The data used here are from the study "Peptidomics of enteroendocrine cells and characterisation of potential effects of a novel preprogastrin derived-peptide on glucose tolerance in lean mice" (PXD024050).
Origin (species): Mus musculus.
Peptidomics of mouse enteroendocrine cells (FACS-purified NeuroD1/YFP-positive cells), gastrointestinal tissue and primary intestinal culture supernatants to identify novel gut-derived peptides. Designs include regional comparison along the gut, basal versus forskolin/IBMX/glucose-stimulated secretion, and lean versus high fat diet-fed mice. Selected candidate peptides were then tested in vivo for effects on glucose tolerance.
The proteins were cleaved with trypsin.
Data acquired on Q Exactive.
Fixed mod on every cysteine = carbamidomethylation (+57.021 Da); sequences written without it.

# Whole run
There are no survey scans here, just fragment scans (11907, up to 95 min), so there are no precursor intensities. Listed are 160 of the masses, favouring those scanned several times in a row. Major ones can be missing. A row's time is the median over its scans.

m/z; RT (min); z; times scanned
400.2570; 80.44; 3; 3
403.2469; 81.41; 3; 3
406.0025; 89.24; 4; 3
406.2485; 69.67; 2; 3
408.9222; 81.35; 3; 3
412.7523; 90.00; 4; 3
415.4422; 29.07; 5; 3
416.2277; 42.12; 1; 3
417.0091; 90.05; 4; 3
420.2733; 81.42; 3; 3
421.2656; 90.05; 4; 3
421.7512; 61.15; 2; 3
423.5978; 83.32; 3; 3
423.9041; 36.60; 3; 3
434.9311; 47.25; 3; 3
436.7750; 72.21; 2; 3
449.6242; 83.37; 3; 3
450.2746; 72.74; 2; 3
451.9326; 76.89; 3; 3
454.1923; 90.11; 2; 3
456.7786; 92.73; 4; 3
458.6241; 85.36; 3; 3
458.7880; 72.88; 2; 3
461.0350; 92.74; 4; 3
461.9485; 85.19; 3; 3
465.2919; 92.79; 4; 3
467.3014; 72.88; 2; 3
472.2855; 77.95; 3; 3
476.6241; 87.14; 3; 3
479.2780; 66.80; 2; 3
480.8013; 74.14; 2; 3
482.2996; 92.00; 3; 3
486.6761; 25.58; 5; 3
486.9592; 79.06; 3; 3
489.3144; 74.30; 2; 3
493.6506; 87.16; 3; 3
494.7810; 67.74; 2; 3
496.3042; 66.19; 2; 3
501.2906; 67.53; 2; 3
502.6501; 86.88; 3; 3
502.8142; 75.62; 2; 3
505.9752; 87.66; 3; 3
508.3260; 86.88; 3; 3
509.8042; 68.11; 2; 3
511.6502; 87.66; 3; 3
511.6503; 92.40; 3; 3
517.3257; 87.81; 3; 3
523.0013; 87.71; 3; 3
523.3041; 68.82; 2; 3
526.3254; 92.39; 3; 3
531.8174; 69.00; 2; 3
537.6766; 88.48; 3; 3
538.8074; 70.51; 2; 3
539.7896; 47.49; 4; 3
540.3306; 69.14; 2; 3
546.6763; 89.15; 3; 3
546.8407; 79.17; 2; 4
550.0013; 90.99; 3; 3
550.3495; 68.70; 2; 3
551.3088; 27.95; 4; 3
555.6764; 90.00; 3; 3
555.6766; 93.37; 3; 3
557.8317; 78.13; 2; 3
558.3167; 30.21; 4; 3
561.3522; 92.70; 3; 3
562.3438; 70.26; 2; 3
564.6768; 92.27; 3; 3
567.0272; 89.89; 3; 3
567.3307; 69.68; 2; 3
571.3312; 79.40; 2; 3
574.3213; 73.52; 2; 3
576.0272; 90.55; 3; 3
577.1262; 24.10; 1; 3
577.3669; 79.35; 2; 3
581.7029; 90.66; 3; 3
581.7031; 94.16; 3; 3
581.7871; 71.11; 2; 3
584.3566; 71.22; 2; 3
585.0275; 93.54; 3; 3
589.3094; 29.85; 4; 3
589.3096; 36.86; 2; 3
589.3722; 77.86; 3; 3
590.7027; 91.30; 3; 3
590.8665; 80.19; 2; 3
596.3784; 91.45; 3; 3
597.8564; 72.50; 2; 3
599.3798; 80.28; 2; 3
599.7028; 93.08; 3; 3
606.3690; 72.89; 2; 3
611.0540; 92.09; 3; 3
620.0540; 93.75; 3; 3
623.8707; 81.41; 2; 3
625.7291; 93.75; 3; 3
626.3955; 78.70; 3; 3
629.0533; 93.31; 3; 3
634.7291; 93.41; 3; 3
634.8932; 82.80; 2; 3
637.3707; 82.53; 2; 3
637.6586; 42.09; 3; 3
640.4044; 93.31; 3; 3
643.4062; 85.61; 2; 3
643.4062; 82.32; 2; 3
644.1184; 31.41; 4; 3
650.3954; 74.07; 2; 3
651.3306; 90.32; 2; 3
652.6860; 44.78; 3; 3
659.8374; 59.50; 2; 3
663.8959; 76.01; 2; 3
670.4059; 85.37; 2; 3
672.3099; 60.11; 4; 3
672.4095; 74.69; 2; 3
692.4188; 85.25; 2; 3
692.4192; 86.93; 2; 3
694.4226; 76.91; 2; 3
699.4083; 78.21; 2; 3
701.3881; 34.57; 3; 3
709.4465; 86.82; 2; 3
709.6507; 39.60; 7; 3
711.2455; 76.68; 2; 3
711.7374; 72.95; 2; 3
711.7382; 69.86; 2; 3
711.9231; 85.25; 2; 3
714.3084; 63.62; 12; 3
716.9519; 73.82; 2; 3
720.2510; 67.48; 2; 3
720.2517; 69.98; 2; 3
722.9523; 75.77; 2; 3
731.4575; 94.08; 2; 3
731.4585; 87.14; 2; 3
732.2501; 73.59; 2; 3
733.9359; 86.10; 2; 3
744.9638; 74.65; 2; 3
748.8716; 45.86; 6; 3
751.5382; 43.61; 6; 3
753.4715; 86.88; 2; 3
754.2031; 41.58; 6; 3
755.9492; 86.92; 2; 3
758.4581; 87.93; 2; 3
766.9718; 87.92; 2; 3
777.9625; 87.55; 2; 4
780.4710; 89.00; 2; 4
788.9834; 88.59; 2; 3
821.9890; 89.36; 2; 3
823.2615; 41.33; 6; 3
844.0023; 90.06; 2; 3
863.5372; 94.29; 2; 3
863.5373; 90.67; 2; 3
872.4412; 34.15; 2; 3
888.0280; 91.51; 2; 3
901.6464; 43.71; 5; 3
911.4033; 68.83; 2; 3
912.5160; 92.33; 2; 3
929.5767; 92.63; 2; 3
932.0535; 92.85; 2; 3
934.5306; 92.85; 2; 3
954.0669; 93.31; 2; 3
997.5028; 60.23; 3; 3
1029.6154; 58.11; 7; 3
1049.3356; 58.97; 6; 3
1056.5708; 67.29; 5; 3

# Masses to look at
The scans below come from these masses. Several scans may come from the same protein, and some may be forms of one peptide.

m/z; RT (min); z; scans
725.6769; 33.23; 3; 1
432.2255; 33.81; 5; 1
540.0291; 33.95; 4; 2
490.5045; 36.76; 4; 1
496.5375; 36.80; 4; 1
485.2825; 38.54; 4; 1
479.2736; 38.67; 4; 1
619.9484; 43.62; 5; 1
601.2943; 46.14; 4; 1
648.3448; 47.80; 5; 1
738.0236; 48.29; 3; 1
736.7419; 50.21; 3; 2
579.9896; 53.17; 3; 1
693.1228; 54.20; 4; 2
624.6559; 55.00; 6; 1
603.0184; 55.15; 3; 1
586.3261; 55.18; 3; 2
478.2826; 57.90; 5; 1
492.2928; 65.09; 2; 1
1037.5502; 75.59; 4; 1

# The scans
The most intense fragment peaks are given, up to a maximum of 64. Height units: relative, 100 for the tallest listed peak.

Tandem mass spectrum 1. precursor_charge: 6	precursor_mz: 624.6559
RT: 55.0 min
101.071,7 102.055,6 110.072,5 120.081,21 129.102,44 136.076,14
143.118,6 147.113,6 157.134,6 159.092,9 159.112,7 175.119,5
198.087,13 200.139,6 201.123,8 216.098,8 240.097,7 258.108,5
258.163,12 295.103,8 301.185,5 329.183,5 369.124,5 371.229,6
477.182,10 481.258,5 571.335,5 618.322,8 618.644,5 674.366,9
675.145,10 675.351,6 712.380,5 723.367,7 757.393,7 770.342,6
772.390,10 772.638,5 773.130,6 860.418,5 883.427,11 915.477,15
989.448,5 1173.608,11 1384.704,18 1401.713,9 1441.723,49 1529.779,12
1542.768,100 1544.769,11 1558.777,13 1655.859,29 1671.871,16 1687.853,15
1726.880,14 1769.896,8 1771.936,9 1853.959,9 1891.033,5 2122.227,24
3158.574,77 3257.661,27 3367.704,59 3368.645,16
What each peak is:
mz,ion
147.113,y_1
674.366,y_6
1173.608,y_10
1401.713,y_12
1529.779,y_13
1687.853,y_15
129.102,y_1-H2O
371.229,y_3-H2O
1384.704,y_12-NH3
1769.896,y_16-NH3
1671.871,y_29-H2O 2+
258.163,a_2
101.071,immonium Q
102.055,immonium E
110.072,immonium H
120.081,immonium F
159.092,immonium W
Proposed peptide: WVPEITHHCPKTPFLLVGTQIDLRDDPSTIEK
ID confidence: weak, 60%

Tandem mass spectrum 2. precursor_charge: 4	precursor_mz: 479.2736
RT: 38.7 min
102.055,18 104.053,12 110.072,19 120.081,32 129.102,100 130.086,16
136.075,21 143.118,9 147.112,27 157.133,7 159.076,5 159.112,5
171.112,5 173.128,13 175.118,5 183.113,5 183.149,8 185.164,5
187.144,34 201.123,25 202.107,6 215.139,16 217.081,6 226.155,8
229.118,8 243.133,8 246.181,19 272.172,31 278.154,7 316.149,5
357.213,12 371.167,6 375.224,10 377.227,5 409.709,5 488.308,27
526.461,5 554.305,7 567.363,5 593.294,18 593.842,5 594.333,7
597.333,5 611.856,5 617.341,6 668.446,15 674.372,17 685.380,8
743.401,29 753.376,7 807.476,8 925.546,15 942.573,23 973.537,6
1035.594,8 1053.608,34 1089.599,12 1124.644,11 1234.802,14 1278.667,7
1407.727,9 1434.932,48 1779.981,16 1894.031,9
What each peak is:
mz,ion
147.112,y_1
278.154,y_2
593.294,y_5
554.305,y_10 2+
226.155,b_2
597.333,b_6
807.476,b_8
611.856,b_12 2+
129.102,y_1-H2O
130.086,y_1-NH3
1089.599,y_10-H2O
102.055,immonium E
104.053,immonium M
Proposed peptide: KPVQSGPLKISSVSEVMK
ID confidence: strong, 90%

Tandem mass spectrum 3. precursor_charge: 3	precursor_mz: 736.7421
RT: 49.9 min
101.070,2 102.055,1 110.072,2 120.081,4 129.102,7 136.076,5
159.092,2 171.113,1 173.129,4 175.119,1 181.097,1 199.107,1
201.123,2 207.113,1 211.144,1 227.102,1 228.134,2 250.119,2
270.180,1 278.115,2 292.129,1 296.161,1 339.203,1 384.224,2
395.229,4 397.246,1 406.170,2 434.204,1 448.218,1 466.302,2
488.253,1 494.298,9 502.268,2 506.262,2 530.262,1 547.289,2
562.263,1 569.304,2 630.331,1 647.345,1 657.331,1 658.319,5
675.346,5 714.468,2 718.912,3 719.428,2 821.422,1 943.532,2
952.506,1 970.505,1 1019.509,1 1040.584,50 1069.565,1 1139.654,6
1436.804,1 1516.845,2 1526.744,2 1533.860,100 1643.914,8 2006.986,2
What each peak is:
mz,ion
175.119,y_1
714.468,y_6
943.532,y_9
1040.584,y_10
1139.654,y_11
1436.804,y_14
718.912,y_14 2+
1533.860,y_15
270.180,b_3
384.224,b_4
547.289,b_5
675.346,b_6
970.505,b_9
1069.565,b_10
1516.845,y_15-NH3
1643.914,y_16-H2O
530.262,b_5-NH3
657.331,b_6-H2O
658.319,b_6-NH3
129.102,a_2
171.113,int(GI)
173.129,int(TV-CO)
181.097,int(PT-H2O)
199.107,int(PT)
201.123,int(TV)
228.134,int(IN)
250.119,int(NY-CO)
278.115,int(NY)
292.129,int(YQ)
296.161,int(PPT)
395.229,int(PPTV)
397.246,int(PTVV)
406.170,int(NYQ)
448.218,int(GINY)
494.298,int(PPTVV)
101.070,immonium Q
136.076,immonium Y
Proposed peptide: VGINYQPPTVVPGGDLAKVQR
ID confidence: very strong, 99%

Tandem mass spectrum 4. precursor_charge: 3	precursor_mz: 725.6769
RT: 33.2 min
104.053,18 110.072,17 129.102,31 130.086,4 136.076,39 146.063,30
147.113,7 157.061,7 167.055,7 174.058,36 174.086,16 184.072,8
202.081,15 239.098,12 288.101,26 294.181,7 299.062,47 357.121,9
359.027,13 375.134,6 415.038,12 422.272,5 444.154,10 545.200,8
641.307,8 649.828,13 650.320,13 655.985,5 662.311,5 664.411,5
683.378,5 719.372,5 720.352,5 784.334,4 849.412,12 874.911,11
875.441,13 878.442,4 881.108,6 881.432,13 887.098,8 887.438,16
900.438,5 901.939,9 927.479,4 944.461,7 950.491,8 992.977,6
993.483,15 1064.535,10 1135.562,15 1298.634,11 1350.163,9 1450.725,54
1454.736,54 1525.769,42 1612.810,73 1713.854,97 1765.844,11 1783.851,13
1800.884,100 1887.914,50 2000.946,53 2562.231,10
What each peak is:
mz,ion
147.113,y_1
294.181,y_2
422.272,y_3
664.411,y_5
950.491,y_8
1064.535,y_9
1298.634,y_11
649.828,y_11 2+
1454.736,y_13
1525.769,y_14
1612.810,y_15
1713.854,y_16
1800.884,y_17
1887.914,y_18
944.461,y_18 2+
174.058,b_1
288.101,b_2
375.134,b_3
129.102,y_1-H2O
130.086,y_1-NH3
641.307,y_11-NH3 2+
1783.851,y_17-NH3
992.977,y_19-NH3 2+
357.121,b_3-H2O
444.154,b_4-H2O
545.200,b_5-H2O
146.063,a_1
174.086,int(NS-CO)
184.072,int(NS-H2O)
202.081,int(NS)
104.053,immonium M
136.076,immonium Y
Proposed peptide: [+42.0106]-MNSSTSAGVYANGNDNKKFK
ID confidence: very strong, 99%

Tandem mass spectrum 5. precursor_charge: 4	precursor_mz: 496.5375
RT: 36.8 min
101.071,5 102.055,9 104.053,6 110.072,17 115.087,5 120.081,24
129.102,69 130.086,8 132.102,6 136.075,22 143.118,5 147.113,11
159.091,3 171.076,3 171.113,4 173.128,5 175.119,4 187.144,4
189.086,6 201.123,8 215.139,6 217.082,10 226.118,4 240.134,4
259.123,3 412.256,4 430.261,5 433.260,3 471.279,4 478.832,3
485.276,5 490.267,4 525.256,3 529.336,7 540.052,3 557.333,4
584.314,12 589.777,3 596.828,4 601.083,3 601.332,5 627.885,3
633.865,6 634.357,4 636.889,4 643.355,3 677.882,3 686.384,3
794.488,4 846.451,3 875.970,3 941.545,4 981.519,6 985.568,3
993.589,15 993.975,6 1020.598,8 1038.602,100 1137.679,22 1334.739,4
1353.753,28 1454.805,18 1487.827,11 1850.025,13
What each peak is:
mz,ion
147.113,y_1
794.488,y_6
941.545,y_7
471.279,y_7 2+
1038.602,y_8
1137.679,y_9
633.865,y_10 2+
1353.753,y_11
1454.805,y_12
430.261,b_4
529.336,b_5
846.451,b_8
129.102,y_1-H2O
130.086,y_1-NH3
1020.598,y_8-H2O
412.256,b_4-H2O
171.076,int(TS-H2O)
173.128,int(TV-CO)
187.144,int(IT-CO)
189.086,int(TS)
201.123,int(TV)
215.139,int(IT)
217.082,int(SE)
102.055,immonium E
120.081,immonium F
136.075,immonium Y
Proposed peptide: SKITVTSEVPFSKRYLK
ID confidence: very strong, 98%

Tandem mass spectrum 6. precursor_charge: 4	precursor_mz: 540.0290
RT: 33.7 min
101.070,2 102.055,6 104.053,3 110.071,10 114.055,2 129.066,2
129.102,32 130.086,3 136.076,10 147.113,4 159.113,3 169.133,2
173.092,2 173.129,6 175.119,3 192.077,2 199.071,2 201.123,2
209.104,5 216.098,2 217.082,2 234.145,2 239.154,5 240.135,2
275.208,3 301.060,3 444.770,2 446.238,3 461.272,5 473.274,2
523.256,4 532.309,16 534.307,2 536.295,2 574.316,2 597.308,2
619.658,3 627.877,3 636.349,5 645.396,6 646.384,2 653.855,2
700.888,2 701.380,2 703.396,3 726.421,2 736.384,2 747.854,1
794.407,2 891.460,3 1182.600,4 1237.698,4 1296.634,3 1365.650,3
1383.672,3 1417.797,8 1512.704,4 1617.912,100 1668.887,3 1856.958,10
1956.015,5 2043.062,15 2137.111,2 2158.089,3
What each peak is:
mz,ion
147.113,y_1
275.208,y_2
461.272,y_4
532.309,y_5
645.396,y_6
209.104,b_2
523.256,b_5
636.349,b_6
1182.600,b_11
1296.634,b_12
1383.672,b_13
1512.704,b_14
129.102,y_1-H2O
130.086,y_1-NH3
1365.650,b_13-H2O
747.854,b_14-H2O 2+
102.055,immonium E
104.053,immonium M
110.071,immonium H
Proposed peptide: AHSNILKTAMDNSEIAGEKK
ID confidence: very strong, 99%

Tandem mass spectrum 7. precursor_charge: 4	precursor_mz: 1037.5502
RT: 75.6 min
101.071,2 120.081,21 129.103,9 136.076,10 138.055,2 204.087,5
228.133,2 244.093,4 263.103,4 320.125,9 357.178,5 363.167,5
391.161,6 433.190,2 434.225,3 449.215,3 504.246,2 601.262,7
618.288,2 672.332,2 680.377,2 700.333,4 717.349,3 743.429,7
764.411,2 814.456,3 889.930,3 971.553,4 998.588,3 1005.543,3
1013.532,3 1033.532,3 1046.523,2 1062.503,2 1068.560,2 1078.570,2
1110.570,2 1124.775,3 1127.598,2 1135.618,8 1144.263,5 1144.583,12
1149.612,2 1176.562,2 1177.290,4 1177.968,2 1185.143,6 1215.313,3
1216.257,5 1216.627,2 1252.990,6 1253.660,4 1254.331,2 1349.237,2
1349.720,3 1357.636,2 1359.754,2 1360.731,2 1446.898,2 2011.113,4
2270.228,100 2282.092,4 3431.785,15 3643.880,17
What each peak is:
mz,ion
434.225,y_4
743.429,y_7
814.456,y_8
1078.570,y_10
1149.612,y_11
1359.754,y_13
680.377,y_13 2+
1005.543,y_18 2+
2270.228,y_20
1135.618,y_20 2+
1185.143,y_21 2+
1349.237,y_24 2+
1144.263,y_30 3+
1177.290,y_31 3+
3643.880,y_32
1215.313,y_32 3+
1252.990,y_33 3+
263.103,b_2
320.125,b_3
391.161,b_4
504.246,b_5
618.288,b_6
717.349,b_7
1046.523,b_10
129.103,y_1-H2O
601.262,b_6-NH3
700.333,b_7-NH3
363.167,a_4
228.133,int(LN)
244.093,int(DGA)
357.178,int(DGAL)
101.071,immonium Q
120.081,immonium F
136.076,immonium Y
Proposed peptide: FDGALNVDLTEFQTNLVPYPRIHFPLATYAPVISAEK
ID confidence: strong, 90%

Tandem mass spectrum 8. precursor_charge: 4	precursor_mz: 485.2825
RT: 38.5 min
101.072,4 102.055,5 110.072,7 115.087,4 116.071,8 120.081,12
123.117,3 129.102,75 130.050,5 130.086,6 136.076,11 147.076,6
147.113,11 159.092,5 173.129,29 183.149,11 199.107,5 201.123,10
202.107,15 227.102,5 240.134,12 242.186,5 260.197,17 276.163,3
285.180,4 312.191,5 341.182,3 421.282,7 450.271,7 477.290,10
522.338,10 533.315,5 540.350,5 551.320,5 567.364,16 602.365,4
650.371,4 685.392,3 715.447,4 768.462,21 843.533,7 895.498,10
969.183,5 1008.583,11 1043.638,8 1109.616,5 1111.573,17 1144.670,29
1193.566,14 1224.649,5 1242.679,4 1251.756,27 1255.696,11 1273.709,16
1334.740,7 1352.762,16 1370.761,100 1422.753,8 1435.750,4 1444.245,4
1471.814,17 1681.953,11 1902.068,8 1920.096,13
What each peak is:
mz,ion
147.113,y_1
260.197,y_2
602.365,y_5
715.447,y_6
843.533,y_7
1043.638,y_9
1144.670,y_10
1273.709,y_11
1370.761,y_12
1471.814,y_13
1681.953,y_15
895.498,b_8
129.102,y_1-H2O
130.086,y_1-NH3
242.186,y_2-H2O
1255.696,y_11-H2O
1352.762,y_12-H2O
240.134,b_2-NH3
120.081,b_2-H2O 2+
450.271,b_4-NH3
551.320,b_5-NH3
276.163,b_5-NH3 2+
101.072,a_1
199.107,int(TP)
227.102,int(PE)
312.191,int(PIT)
102.055,immonium E
Proposed peptide: QKPITPETAEKLARDLK
ID confidence: very strong, 99%

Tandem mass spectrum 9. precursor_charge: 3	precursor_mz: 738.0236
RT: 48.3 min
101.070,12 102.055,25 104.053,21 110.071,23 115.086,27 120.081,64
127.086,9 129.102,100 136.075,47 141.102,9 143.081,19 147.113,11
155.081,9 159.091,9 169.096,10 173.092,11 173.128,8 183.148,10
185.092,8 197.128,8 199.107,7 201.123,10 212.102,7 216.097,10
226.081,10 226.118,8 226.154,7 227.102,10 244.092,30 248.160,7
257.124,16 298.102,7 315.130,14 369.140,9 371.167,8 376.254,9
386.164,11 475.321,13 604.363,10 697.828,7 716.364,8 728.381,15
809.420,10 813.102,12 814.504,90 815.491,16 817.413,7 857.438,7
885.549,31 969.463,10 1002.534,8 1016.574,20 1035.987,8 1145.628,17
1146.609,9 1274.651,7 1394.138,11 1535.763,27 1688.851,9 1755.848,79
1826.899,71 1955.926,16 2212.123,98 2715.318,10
What each peak is:
mz,ion
147.113,y_1
248.160,y_2
376.254,y_3
475.321,y_4
604.363,y_5
814.504,y_7
885.549,y_8
1016.574,y_9
1145.628,y_10
1274.651,y_11
1535.763,y_13
1755.848,y_15
1826.899,y_16
1955.926,y_17
143.081,b_2
257.124,b_3
386.164,b_4
129.102,y_1-H2O
969.463,y_17-H2O 2+
369.140,b_4-NH3
115.086,a_2
141.102,int(AP-CO)
169.096,int(AP)
216.097,int(NE-CO)
226.081,int(NE-H2O)
244.092,int(NE)
315.130,int(ANE)
102.055,immonium E
104.053,immonium M
120.081,immonium F
136.075,immonium Y
Proposed peptide: AANEAGYFNEEMAPIEVKTK
ID confidence: very strong, 99%

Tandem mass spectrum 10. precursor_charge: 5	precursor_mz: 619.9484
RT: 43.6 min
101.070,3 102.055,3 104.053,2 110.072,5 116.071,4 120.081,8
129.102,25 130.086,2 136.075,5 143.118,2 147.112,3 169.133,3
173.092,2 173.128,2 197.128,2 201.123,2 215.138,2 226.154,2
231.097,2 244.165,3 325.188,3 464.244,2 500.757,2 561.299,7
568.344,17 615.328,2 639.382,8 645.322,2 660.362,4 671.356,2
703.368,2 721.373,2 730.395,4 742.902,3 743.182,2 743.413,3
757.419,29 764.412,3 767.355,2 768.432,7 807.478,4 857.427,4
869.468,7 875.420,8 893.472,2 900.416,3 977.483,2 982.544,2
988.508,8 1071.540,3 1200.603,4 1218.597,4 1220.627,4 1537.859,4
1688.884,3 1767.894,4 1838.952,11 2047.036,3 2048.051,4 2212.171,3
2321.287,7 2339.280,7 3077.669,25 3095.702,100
Against scan 2, this peptide measures about 1181.64 Da heavier. Shared peaks include scan 2's b_2, b_8 and y_1.
What each peak is:
mz,ion
147.112,y_1
561.299,y_5
660.362,y_6
757.419,y_7
730.395,y_13 2+
2048.051,y_19
226.154,b_2
807.478,b_8
568.344,b_11 2+
1537.859,b_15
2339.280,b_22
129.102,y_1-H2O
130.086,y_1-NH3
173.092,y_3-NH3 2+
2321.287,b_22-H2O
3095.702,precursor
325.188,int(PVQ)
101.070,immonium Q
102.055,immonium E
104.053,immonium M
Proposed peptide: KPVQSGPLKISSVSEVMKDSKLPVAQSQK
ID confidence: strong, 90%

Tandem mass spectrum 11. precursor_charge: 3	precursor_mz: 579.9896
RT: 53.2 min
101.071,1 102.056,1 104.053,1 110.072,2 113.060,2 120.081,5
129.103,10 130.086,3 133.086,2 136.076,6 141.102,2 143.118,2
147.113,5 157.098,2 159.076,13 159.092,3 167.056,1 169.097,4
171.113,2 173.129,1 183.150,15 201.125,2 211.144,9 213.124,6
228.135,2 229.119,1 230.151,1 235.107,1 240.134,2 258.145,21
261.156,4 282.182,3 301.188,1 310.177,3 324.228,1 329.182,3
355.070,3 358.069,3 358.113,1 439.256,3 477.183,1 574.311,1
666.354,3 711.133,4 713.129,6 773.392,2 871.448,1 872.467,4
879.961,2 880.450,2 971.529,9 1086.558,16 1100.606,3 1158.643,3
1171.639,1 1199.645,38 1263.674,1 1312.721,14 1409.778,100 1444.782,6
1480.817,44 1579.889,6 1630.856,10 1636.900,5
What each peak is:
mz,ion
147.113,y_1
310.177,y_2
773.392,y_6
872.467,y_7
971.529,y_8
1086.558,y_9
1199.645,y_10
1312.721,y_11
1409.778,y_12
1480.817,y_13
1579.889,y_14
1636.900,y_15
159.076,b_2
258.145,b_3
329.182,b_4
129.103,y_1-H2O
130.086,y_1-NH3
240.134,b_3-H2O
230.151,a_3
301.188,a_4
574.311,precursor-NH3 3+
141.102,int(AP-CO)
143.118,int(VA-CO)
157.098,int(GV)
169.097,int(AP)
171.113,int(VA)
183.150,int(PI-CO)
201.125,int(ID-CO)
211.144,int(PI)
228.135,int(GVA)
229.119,int(ID)
282.182,int(API)
324.228,int(PII)
439.256,int(PIID)
136.076,immonium Y
Proposed peptide: TGVAPIIDVVRSGYYK
ID confidence: very strong, 99%

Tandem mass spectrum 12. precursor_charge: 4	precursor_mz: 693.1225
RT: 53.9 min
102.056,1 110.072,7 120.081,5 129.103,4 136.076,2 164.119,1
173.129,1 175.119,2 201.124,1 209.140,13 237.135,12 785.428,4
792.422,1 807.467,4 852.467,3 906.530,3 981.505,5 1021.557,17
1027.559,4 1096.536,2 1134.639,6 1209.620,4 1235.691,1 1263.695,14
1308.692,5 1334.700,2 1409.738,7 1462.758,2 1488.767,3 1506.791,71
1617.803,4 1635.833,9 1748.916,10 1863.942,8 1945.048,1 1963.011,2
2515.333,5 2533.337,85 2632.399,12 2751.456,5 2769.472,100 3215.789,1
What each peak is:
mz,ion
175.119,y_1
852.467,y_7
981.505,y_8
1096.536,y_9
1209.620,y_10
1308.692,y_11
1409.738,y_12
1506.791,y_13
1635.833,y_14
1748.916,y_15
1863.942,y_16
1963.011,y_17
2533.337,y_22
2632.399,y_23
237.135,b_2
807.467,b_7
906.530,b_8
1021.557,b_9
1134.639,b_10
1488.767,y_13-H2O
2515.333,y_22-H2O
209.140,a_2
2769.472,precursor
173.129,int(TV-CO)
201.124,int(TV)
102.056,immonium E
110.072,immonium H
120.081,immonium F
136.076,immonium Y
Proposed peptide: HVPRAVFVDLEPTVIDEVRTGTYR
ID confidence: very strong, 99%

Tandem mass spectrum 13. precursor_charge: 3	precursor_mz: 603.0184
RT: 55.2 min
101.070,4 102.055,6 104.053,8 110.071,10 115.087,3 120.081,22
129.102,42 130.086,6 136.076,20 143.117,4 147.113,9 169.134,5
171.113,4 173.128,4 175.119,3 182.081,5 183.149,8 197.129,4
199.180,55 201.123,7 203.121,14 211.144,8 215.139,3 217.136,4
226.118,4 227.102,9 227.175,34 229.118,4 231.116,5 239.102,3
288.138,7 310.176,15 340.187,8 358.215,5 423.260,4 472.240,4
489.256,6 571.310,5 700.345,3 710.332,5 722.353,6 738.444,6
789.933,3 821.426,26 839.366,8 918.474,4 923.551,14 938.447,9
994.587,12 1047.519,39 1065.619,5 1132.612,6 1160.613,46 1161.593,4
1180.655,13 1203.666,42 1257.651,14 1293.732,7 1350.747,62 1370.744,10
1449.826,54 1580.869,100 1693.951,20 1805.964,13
What each peak is:
mz,ion
147.113,y_1
310.176,y_2
423.260,y_3
738.444,y_6
923.551,y_8
994.587,y_9
1065.619,y_10
1180.655,y_11
1293.732,y_12
1449.826,y_14
1580.869,y_15
1693.951,y_16
227.175,b_2
358.215,b_3
129.102,y_1-H2O
130.086,y_1-NH3
199.180,a_2
143.117,int(GL-CO)
171.113,int(GL)
197.129,int(TI-H2O)
201.123,int(LD-CO)
203.121,int(MV-CO)
215.139,int(TI)
229.118,int(LD)
231.116,int(MV)
288.138,int(MVG)
104.053,immonium M
136.076,immonium Y
Proposed peptide: ILMVGLDAAGKTTILYK
ID confidence: very strong, 99%

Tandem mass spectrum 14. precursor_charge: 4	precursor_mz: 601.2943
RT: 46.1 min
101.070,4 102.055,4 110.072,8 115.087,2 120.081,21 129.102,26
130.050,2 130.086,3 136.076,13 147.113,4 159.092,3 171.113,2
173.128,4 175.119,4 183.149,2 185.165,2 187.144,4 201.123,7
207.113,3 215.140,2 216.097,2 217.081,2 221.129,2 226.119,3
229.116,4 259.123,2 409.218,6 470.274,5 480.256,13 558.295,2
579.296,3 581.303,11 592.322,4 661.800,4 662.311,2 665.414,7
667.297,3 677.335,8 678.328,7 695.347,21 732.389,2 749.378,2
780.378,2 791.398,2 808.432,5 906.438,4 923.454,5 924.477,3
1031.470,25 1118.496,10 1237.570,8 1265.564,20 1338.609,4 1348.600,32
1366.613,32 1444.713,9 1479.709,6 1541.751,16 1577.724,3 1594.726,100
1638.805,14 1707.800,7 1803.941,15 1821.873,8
What each peak is:
mz,ion
175.119,y_1
409.218,y_3
480.256,y_4
581.303,y_5
695.347,y_6
808.432,y_7
923.454,y_8
1031.470,b_8
1118.496,b_9
1265.564,b_10
1366.613,b_11
1479.709,b_12
1594.726,b_13
1707.800,b_14
1821.873,b_15
677.335,y_6-H2O
678.328,y_6-NH3
791.398,y_7-NH3
906.438,y_8-NH3
1348.600,b_11-H2O
1237.570,a_10
187.144,int(TL-CO)
201.123,int(LD-CO)
215.140,int(TL)
216.097,int(SQ)
229.116,int(LD)
101.070,immonium Q
102.055,immonium E
120.081,immonium F
136.076,immonium Y
Proposed peptide: RRSQEQMDSFTLDINTAYAR
ID confidence: very strong, 99%

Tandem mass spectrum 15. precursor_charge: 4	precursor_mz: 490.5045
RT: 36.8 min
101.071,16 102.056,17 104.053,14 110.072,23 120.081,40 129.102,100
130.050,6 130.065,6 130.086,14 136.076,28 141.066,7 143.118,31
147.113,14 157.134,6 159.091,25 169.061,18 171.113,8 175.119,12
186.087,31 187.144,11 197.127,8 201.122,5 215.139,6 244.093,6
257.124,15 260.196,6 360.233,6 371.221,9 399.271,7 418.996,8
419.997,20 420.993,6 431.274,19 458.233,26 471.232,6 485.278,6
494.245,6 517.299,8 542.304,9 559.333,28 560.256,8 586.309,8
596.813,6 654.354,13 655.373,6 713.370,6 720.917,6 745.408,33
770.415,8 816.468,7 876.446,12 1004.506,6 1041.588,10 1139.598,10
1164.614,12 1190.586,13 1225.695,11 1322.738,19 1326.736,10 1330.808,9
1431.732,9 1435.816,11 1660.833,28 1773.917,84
What each peak is:
mz,ion
175.119,y_1
360.233,y_3
431.274,y_4
559.333,y_5
745.408,y_6
876.446,y_7
1004.506,y_8
1190.586,y_10
1660.833,y_14
1773.917,y_15
186.087,b_2
542.304,b_5
494.245,y_8-NH3 2+
169.061,b_2-NH3
257.124,int(QAG)
101.071,immonium Q
104.053,immonium M
159.091,immonium W
Proposed peptide: GQLSRQVADQMWQAGKR
ID confidence: very strong, 99%

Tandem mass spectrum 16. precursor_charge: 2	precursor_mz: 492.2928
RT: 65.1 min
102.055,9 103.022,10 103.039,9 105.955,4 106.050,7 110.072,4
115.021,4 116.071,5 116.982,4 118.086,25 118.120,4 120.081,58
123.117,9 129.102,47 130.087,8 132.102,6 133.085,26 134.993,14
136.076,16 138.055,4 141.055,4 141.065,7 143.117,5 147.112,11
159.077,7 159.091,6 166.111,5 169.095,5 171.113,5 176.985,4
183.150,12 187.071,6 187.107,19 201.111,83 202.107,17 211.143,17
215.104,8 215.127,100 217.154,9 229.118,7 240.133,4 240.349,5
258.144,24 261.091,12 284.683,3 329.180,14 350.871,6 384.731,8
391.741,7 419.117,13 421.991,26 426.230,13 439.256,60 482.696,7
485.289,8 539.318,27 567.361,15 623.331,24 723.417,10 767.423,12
Compared with scan 11, the neutral mass is about 754.38 Da lighter. Recurring here: scan 11's b_2, b_3 and b_4. Moved by the same mass: that scan's y_7 to 118.086 (y_1 here), y_8 to 217.154 (y_2 here).
What each peak is:
mz,ion
118.086,y_1
217.154,y_2
159.077,b_2
258.144,b_3
329.180,b_4
426.230,b_5
539.318,b_6
767.423,b_8
141.065,b_2-H2O
240.133,b_3-H2O
Proposed peptide: TGVAPIIDVV
ID confidence: very strong, 99%

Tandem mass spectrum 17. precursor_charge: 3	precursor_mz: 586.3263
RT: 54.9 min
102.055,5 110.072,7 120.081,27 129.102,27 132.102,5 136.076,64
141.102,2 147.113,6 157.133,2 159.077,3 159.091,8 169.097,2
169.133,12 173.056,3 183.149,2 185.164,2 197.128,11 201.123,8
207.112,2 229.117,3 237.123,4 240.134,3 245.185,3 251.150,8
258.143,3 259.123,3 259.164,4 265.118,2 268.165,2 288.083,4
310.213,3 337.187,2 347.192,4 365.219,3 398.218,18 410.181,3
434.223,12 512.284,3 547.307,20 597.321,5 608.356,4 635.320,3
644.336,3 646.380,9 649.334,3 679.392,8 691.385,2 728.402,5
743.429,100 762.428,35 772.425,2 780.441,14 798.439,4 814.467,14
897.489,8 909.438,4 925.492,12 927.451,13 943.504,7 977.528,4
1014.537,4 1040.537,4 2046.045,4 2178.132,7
Against scan 7, this peptide measures about 2390.21 Da lighter. Shared peaks include that scan's y_4, y_7 and y_8.
What each peak is:
mz,ion
147.113,y_1
347.192,y_3
434.223,y_4
547.307,y_5
646.380,y_6
743.429,y_7
814.467,y_8
977.528,y_9
251.150,b_2
398.218,b_3
608.356,b_5
679.392,b_6
780.441,b_7
943.504,b_8
1014.537,b_9
129.102,y_1-H2O
258.143,y_2-H2O
762.428,b_7-H2O
925.492,b_8-H2O
141.102,int(AP-CO)
159.077,int(SA)
169.097,int(AP)
169.133,int(PV-CO)
197.128,int(PV)
201.123,int(IS)
237.123,int(TY-CO)
265.118,int(TY)
268.165,int(APV)
310.213,int(PVI)
597.321,int(PVISAE)
102.055,immonium E
110.072,immonium H
120.081,immonium F
136.076,immonium Y
Proposed peptide: IHFPLATYAPVISAEK
ID confidence: very strong, 99%

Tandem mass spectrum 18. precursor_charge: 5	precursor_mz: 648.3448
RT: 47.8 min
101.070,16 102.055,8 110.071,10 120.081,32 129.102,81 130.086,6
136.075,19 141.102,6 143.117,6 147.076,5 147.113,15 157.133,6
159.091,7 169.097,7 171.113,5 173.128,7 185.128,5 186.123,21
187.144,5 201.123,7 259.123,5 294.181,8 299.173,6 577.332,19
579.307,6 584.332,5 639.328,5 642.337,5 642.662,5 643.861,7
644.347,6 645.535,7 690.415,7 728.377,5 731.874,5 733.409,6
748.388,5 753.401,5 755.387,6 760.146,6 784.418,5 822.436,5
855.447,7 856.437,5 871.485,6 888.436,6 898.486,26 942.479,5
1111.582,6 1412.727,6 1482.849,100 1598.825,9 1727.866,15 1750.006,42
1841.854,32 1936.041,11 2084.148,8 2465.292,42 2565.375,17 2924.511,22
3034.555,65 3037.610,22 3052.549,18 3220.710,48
What each peak is:
mz,ion
147.113,y_1
294.181,y_2
577.332,y_5
690.415,y_6
2084.148,y_18
2465.292,y_21
822.436,y_21 3+
855.447,y_22 3+
2924.511,y_25
3052.549,y_26
186.123,b_2
888.436,b_8
129.102,y_1-H2O
130.086,y_1-NH3
871.485,y_15-H2O 2+
3034.555,y_26-H2O
169.097,b_2-NH3
755.387,b_7-H2O
101.070,immonium Q
102.055,immonium E
110.071,immonium H
120.081,immonium F
Proposed peptide: GKQTMQVDEHARPQTTLEQLQKLPSVFK
ID confidence: strong, 90%

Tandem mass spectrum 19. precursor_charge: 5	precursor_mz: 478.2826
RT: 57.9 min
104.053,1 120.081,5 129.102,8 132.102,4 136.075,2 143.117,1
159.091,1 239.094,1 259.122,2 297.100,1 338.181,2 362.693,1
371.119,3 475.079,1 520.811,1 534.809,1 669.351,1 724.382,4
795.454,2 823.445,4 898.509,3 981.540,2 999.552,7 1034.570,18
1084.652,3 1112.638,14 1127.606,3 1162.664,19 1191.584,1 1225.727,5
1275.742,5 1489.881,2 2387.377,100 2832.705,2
What each peak is: no ion series assigned
Proposed peptide: unassigned

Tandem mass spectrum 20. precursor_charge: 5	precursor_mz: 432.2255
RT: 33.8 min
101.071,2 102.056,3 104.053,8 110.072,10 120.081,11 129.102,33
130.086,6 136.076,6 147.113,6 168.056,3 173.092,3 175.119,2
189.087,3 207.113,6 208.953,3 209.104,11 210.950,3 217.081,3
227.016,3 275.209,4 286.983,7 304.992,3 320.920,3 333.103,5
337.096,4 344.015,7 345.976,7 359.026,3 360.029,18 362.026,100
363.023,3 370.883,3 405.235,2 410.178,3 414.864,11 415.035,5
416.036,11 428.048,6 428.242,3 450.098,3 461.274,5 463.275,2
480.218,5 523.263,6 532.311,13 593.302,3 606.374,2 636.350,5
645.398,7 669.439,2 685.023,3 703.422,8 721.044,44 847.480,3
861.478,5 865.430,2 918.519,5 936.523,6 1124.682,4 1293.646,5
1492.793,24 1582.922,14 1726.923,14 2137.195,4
Same neutral mass as scan 6, at another charge and at about the same time. The peaks in common include scan 6's b_2, b_5, b_6, y_1, y_2, y_4, y_5 and y_6.
What each peak is:
mz,ion
147.113,y_1
275.209,y_2
461.274,y_4
532.311,y_5
645.398,y_6
861.478,y_8
209.104,b_2
410.178,b_4
523.263,b_5
636.350,b_6
936.523,b_9
129.102,y_1-H2O
130.086,y_1-NH3
847.480,b_8-H2O
918.519,b_9-H2O
102.056,immonium E
104.053,immonium M
110.072,immonium H
Proposed peptide: AHSNILKTAMDNSEIAGEKK
ID confidence: very strong, 99%

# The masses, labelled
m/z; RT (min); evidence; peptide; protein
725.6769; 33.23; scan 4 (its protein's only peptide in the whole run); [+42.0106]-MNSSTSAGVYANGNDNKKFK; Ptbp3 (rests on one peptide)
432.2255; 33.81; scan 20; AHSNILKTAMDNSEIAGEKK; Immt
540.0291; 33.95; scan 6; AHSNILKTAMDNSEIAGEKK; Immt
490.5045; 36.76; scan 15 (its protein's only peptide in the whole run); GQLSRQVADQMWQAGKR; Yipf3 (rests on one peptide)
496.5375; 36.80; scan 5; SKITVTSEVPFSKRYLK; Rpl22
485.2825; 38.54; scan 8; QKPITPETAEKLARDLK; Cdc42
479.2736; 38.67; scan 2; KPVQSGPLKISSVSEVMK; Immt
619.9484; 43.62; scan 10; KPVQSGPLKISSVSEVMKDSKLPVAQSQK; Immt
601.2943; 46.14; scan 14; RRSQEQMDSFTLDINTAYAR; Immt
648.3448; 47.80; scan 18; GKQTMQVDEHARPQTTLEQLQKLPSVFK; Acaa2
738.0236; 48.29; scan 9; AANEAGYFNEEMAPIEVKTK; Acaa2
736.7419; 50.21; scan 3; VGINYQPPTVVPGGDLAKVQR; Tuba1b (or a close relative)
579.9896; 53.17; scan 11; TGVAPIIDVVRSGYYK; Rpl27a
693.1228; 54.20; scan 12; HVPRAVFVDLEPTVIDEVRTGTYR; Tuba1b (or a close relative)
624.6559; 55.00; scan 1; WVPEITHHCPKTPFLLVGTQIDLRDDPSTIEK (uncertain); Cdc42, if the peptide is right
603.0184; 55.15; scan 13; ILMVGLDAAGKTTILYK; Arf1 (or a close relative)
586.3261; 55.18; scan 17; IHFPLATYAPVISAEK; Tuba1b (or a close relative)
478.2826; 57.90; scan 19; not assigned; -
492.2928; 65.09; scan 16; TGVAPIIDVV; Rpl27a
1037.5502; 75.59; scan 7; FDGALNVDLTEFQTNLVPYPRIHFPLATYAPVISAEK; Tuba1b (or a close relative)

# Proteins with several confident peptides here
- Scans 2, 6, 10, 14 and 20: 4 peptides of MICOS complex subunit Mic60 (Immt, Q8CAQ8). These scans cover residues 102-130, 250-269 and 525-544 of its 757 residues.
- Scans 3, 7, 12 and 17: 4 peptides of Tubulin alpha-1B chain (Tuba1b, P05213). These scans cover residues 61-84, 244-280 and 353-373 of its 451 residues. Each could also come from a close relative.
- Scans 9 and 18: 2 peptides of 3-ketoacyl-CoA thiolase, mitochondrial (Acaa2, Q8BWT1). These scans cover residues 192-211 and 213-240 of its 397 residues.
- Scans 11 and 16: 2 peptides of Large ribosomal subunit protein uL15 (Rpl27a, P14115). These scans cover residues 95-110 of its 148 residues.